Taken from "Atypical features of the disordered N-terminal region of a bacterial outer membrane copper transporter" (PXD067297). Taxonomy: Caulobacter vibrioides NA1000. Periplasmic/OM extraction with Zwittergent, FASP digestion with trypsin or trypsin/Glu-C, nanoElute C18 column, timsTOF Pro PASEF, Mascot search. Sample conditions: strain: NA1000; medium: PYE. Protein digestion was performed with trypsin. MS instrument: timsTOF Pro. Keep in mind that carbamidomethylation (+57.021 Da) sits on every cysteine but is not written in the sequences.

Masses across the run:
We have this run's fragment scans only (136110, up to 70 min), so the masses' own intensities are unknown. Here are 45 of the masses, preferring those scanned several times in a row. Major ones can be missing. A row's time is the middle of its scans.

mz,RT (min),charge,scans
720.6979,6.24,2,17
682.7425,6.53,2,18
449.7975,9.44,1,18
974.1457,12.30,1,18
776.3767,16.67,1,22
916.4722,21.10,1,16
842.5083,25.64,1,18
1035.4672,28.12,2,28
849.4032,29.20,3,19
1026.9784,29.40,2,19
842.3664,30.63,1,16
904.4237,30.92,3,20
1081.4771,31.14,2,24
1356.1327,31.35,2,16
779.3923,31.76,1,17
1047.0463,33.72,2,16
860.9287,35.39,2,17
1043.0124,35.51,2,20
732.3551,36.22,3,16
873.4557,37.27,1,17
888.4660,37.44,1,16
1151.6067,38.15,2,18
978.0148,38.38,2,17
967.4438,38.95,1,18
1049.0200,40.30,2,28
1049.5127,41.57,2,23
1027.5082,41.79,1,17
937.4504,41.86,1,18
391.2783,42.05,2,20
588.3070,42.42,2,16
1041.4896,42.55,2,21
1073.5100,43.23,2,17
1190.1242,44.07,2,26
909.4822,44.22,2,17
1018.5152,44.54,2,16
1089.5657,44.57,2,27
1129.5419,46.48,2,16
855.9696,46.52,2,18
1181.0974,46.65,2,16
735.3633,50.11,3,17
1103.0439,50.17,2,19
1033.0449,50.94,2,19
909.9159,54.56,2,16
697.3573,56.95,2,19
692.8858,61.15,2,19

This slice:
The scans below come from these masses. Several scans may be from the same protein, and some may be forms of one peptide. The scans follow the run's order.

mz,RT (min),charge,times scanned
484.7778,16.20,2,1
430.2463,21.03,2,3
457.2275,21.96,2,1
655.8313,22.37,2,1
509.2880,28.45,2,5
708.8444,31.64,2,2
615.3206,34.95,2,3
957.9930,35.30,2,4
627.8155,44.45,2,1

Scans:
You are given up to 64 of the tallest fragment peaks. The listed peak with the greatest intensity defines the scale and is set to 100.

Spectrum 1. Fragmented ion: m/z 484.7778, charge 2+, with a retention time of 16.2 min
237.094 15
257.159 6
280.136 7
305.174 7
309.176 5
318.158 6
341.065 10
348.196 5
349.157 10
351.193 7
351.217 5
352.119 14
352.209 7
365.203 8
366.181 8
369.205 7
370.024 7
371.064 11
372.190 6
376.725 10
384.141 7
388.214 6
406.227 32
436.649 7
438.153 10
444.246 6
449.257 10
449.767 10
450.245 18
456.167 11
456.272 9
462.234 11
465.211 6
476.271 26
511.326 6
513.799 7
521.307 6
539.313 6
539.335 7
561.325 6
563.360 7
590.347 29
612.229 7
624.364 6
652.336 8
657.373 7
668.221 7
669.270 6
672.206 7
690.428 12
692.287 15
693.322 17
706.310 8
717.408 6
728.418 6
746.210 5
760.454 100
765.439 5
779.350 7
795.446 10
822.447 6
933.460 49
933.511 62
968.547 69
Peak assignments: y4 (406.227); y6 (590.347); y8 (760.454); y9++ (449.257); b3 (280.136); b5 (450.245); b8 (765.439); b9 (822.447); y4-H2O (388.214); prec-NH3++ (476.271); prec (968.547)
Ranked matches:
1. AHAVAITTGK, probability 0.99
From: tRNA dimethylallyltransferase (miaA, B8GXU1)

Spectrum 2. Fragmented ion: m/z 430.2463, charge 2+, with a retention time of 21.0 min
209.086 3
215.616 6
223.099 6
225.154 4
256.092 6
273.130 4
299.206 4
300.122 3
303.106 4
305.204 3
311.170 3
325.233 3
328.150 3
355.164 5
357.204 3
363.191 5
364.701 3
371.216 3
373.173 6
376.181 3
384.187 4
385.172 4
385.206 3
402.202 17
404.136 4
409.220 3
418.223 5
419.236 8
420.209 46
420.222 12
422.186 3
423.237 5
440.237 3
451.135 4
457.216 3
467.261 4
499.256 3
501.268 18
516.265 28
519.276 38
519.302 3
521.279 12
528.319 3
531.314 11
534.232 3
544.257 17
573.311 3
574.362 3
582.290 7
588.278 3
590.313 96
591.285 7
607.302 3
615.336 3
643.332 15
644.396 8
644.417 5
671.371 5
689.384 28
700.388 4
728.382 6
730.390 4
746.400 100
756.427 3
Peak assignments: y3 (363.191); y4 (420.209); y5 (519.276); y6 (590.313); y7 (689.384); y8 (746.400); y4-H2O (402.202); y5-H2O (501.268); y7-H2O (671.371); y8-H2O++ (364.701); int VGTD (373.173)
Ranked matches:
1. IGVAVGTDK, probability 0.99
From: Dihydrolipoyllysine-residue succinyltransferase component of 2-oxoglutarate dehydrogenase complex (sucB, A0A0H3C529)

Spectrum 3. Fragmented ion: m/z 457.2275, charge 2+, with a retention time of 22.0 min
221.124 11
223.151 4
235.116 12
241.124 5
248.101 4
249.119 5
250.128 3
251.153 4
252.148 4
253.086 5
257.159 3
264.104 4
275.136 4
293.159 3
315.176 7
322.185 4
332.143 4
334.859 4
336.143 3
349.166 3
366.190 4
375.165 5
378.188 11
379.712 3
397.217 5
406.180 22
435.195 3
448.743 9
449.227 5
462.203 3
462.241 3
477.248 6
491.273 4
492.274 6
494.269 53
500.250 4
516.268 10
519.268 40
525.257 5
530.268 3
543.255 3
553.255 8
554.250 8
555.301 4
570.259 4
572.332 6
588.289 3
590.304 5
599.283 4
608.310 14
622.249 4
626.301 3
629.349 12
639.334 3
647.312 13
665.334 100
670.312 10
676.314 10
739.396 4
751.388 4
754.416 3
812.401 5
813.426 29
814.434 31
Peak assignments: y3 (397.217); y4 (494.269); y5 (608.310); y6 (665.334); y7 (812.401); b2 (249.119); y4-NH3 (477.248); a2 (221.124); int GNPH (406.180); int NPHI (462.241)
Ranked matches:
1. TFGNPHIQ, probability 0.99
From: DUF3126 domain-containing protein (CCNA_02732, A0A0H3C9V5)

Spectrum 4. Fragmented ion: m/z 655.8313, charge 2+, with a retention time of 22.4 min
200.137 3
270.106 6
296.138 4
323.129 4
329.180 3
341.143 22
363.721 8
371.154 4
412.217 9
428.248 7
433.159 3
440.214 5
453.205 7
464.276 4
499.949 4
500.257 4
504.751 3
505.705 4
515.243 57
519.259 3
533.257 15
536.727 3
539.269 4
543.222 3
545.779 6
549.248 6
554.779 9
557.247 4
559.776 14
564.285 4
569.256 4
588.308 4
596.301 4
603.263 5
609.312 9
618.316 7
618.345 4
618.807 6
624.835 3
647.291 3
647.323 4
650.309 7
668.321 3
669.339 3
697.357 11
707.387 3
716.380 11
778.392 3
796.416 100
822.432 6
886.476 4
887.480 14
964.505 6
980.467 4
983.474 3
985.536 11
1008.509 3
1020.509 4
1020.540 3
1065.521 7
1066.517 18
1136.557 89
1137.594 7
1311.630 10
Peak assignments: y6 (515.243); b6 (596.301); b7 (697.357); b8 (796.416); b10 (1008.509); b10++ (504.751); b11 (1065.521); b11++ (533.257); b12 (1136.557); b13++ (618.316); y11-H2O (980.467); b12-H2O++ (559.776); b13-H2O++ (609.312); prec-NH3++ (647.323); int PDG (270.106); int PDGA (341.143); int PSAD (371.154); int PDGAV (440.214); int PSADPT (569.256)
Ranked matches:
1. KPSADPTVPDGAVG, probability 0.99
From: Probable cytosol aminopeptidase (pepA, Q9A7M9)

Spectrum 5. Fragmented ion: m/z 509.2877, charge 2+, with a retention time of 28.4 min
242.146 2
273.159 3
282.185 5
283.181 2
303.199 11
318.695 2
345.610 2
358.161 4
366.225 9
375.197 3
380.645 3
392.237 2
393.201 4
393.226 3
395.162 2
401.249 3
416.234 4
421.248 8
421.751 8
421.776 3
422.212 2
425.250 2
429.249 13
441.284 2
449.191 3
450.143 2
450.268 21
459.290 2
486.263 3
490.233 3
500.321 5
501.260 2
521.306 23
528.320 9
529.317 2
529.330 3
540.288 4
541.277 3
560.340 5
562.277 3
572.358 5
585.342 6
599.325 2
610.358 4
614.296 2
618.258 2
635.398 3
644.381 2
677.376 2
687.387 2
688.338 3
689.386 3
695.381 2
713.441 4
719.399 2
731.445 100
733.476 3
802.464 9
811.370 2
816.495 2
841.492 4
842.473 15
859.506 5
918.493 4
Peak assignments: y3 (303.199); y4 (450.268); y5 (521.306); y7 (731.445); y7++ (366.225); y8 (859.506); y8-NH3 (842.473); int PIAF (429.249); int PIAFV (528.320); int PIAFVG (585.342)
Ranked matches:
1. SAQPIAFVGK, probability 0.99
From: Probable cytosol aminopeptidase (pepA, Q9A7M9)

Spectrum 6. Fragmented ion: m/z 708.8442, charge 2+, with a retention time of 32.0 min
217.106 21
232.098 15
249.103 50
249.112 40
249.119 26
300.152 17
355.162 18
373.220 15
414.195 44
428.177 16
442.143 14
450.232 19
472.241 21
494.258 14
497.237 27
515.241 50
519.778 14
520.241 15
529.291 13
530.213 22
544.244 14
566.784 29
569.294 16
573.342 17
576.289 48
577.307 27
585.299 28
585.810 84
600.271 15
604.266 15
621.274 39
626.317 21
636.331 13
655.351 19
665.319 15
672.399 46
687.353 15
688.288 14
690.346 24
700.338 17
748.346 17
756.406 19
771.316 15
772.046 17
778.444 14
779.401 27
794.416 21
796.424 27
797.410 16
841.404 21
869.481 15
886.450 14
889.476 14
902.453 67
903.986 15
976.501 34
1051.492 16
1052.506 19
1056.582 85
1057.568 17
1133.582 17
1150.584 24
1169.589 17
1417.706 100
Peak assignments: y2 (249.112); y6 (621.274); y9 (902.453); b3 (300.152); b4 (414.195); b5 (515.241); b8 (796.424); b5-H2O (497.237); b7-H2O (665.319); b8-NH3 (779.401); b11-H2O (1051.492); b11-NH3 (1052.506); b12-H2O (1150.584); prec-NH3++ (700.338)
Ranked matches:
1. ADINTPALGESVTE, probability 0.80
From: Dihydrolipoyllysine-residue succinyltransferase component of 2-oxoglutarate dehydrogenase complex (sucB, A0A0H3C529), if the peptide is right

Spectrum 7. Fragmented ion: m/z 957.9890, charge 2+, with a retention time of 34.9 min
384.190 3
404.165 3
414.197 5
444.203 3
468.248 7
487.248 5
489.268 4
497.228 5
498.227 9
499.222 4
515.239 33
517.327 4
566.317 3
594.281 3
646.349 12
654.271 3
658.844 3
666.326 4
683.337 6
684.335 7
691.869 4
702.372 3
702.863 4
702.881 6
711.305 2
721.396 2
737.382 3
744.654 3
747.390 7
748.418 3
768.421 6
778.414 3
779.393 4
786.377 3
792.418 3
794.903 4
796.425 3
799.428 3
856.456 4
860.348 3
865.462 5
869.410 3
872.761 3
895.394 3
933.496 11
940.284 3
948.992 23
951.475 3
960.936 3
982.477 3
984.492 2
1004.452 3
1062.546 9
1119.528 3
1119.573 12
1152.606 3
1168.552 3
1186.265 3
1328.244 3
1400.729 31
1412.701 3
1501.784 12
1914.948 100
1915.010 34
Peak assignments: y6 (646.349); y7 (747.390); y9 (933.496); y10 (1062.546); y11 (1119.573); y14 (1400.729); y15 (1501.784); b4 (414.197); b5 (515.239); b7 (683.337); b8 (796.425); b10 (982.477); y14-H2O++ (691.869); y16-H2O++ (799.428); y17-NH3++ (856.456); b5-H2O (497.228); b5-NH3 (498.227); b6-H2O (594.281); b8-H2O (778.414); b8-NH3 (779.393); a5 (487.248); a8 (768.421); prec-H2O++ (948.992)
Ranked matches:
1. ADINTPALGESVTEATVAR, probability 0.90
From: Dihydrolipoyllysine-residue succinyltransferase component of 2-oxoglutarate dehydrogenase complex (sucB, A0A0H3C529)

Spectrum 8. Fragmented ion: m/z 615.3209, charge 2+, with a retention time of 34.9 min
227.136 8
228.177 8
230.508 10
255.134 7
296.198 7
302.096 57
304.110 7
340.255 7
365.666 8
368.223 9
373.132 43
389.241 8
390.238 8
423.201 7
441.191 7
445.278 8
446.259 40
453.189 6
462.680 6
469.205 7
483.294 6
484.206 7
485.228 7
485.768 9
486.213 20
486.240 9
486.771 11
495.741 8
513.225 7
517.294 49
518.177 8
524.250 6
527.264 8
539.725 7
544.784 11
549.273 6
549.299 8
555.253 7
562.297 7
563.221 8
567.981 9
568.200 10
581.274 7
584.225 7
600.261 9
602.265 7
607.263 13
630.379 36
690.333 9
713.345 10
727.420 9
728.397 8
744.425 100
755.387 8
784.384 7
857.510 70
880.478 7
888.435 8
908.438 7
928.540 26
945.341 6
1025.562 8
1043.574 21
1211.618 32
Peak assignments: y3 (389.241); y4 (446.259); y5 (517.294); y6 (630.379); y7 (744.425); y8 (857.510); y9 (928.540); y10 (1043.574); b3 (302.096); b4 (373.132); b5 (486.213); b6 (600.261); b7 (713.345); b8 (784.384); y10-H2O (1025.562); y11-NH3++ (549.299)
Ranked matches:
1. DADALNLAGIEK, probability 0.99
From: Dihydrolipoyllysine-residue succinyltransferase component of 2-oxoglutarate dehydrogenase complex (sucB, A0A0H3C529)

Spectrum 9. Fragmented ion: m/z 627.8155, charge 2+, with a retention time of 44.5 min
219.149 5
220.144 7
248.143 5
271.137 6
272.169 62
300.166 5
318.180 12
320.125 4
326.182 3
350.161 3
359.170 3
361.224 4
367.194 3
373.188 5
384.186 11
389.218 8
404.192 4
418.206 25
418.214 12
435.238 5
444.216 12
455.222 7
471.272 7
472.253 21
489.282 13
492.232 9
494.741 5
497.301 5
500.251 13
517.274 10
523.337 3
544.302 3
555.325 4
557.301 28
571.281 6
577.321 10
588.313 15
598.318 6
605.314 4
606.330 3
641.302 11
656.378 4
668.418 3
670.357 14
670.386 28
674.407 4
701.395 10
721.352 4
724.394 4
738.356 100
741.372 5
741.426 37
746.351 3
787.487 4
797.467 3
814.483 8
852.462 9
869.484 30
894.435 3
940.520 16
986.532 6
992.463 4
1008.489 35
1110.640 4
Peak assignments: y3 (384.186); y4 (455.222); y5 (641.302); y6 (738.356); y8 (894.435); b4 (418.206); b5 (517.274); b9 (1008.489); b5-NH3 (500.251); a2 (219.149); a5 (489.282); int VNG (271.137); int PWAH (492.232); int PWAHL (605.314)
Ranked matches:
1. FVNGVPWAHLD, probability 0.99
From: Probable cytosol aminopeptidase (pepA, Q9A7M9)

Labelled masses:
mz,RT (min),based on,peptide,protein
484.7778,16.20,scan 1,AHAVAITTGK,miaA
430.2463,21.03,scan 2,IGVAVGTDK,sucB
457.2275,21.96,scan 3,TFGNPHIQ,DUF3126 domain-containing protein (A0A0H3C9V5)
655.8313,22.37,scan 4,KPSADPTVPDGAVG,pepA
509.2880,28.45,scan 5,SAQPIAFVGK,pepA
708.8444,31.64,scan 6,ADINTPALGESVTE (uncertain),"sucB, if the peptide is right"
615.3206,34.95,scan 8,DADALNLAGIEK,sucB
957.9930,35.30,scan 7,ADINTPALGESVTEATVAR,sucB
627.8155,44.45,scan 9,FVNGVPWAHLD,pepA

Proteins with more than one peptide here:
- Scans 2, 7 and 8: 3 peptides of Dihydrolipoyllysine-residue succinyltransferase component of 2-oxoglutarate dehydrogenase complex (sucB, A0A0H3C529). These scans cover residues 2-20, 266-274 and 283-294 of its 402 residues. Scan 6 may belong here too.
- Scans 4, 5 and 9: 3 peptides of Probable cytosol aminopeptidase (pepA, Q9A7M9). These scans cover residues 249-258, 446-456 and 464-477 of its 493 residues.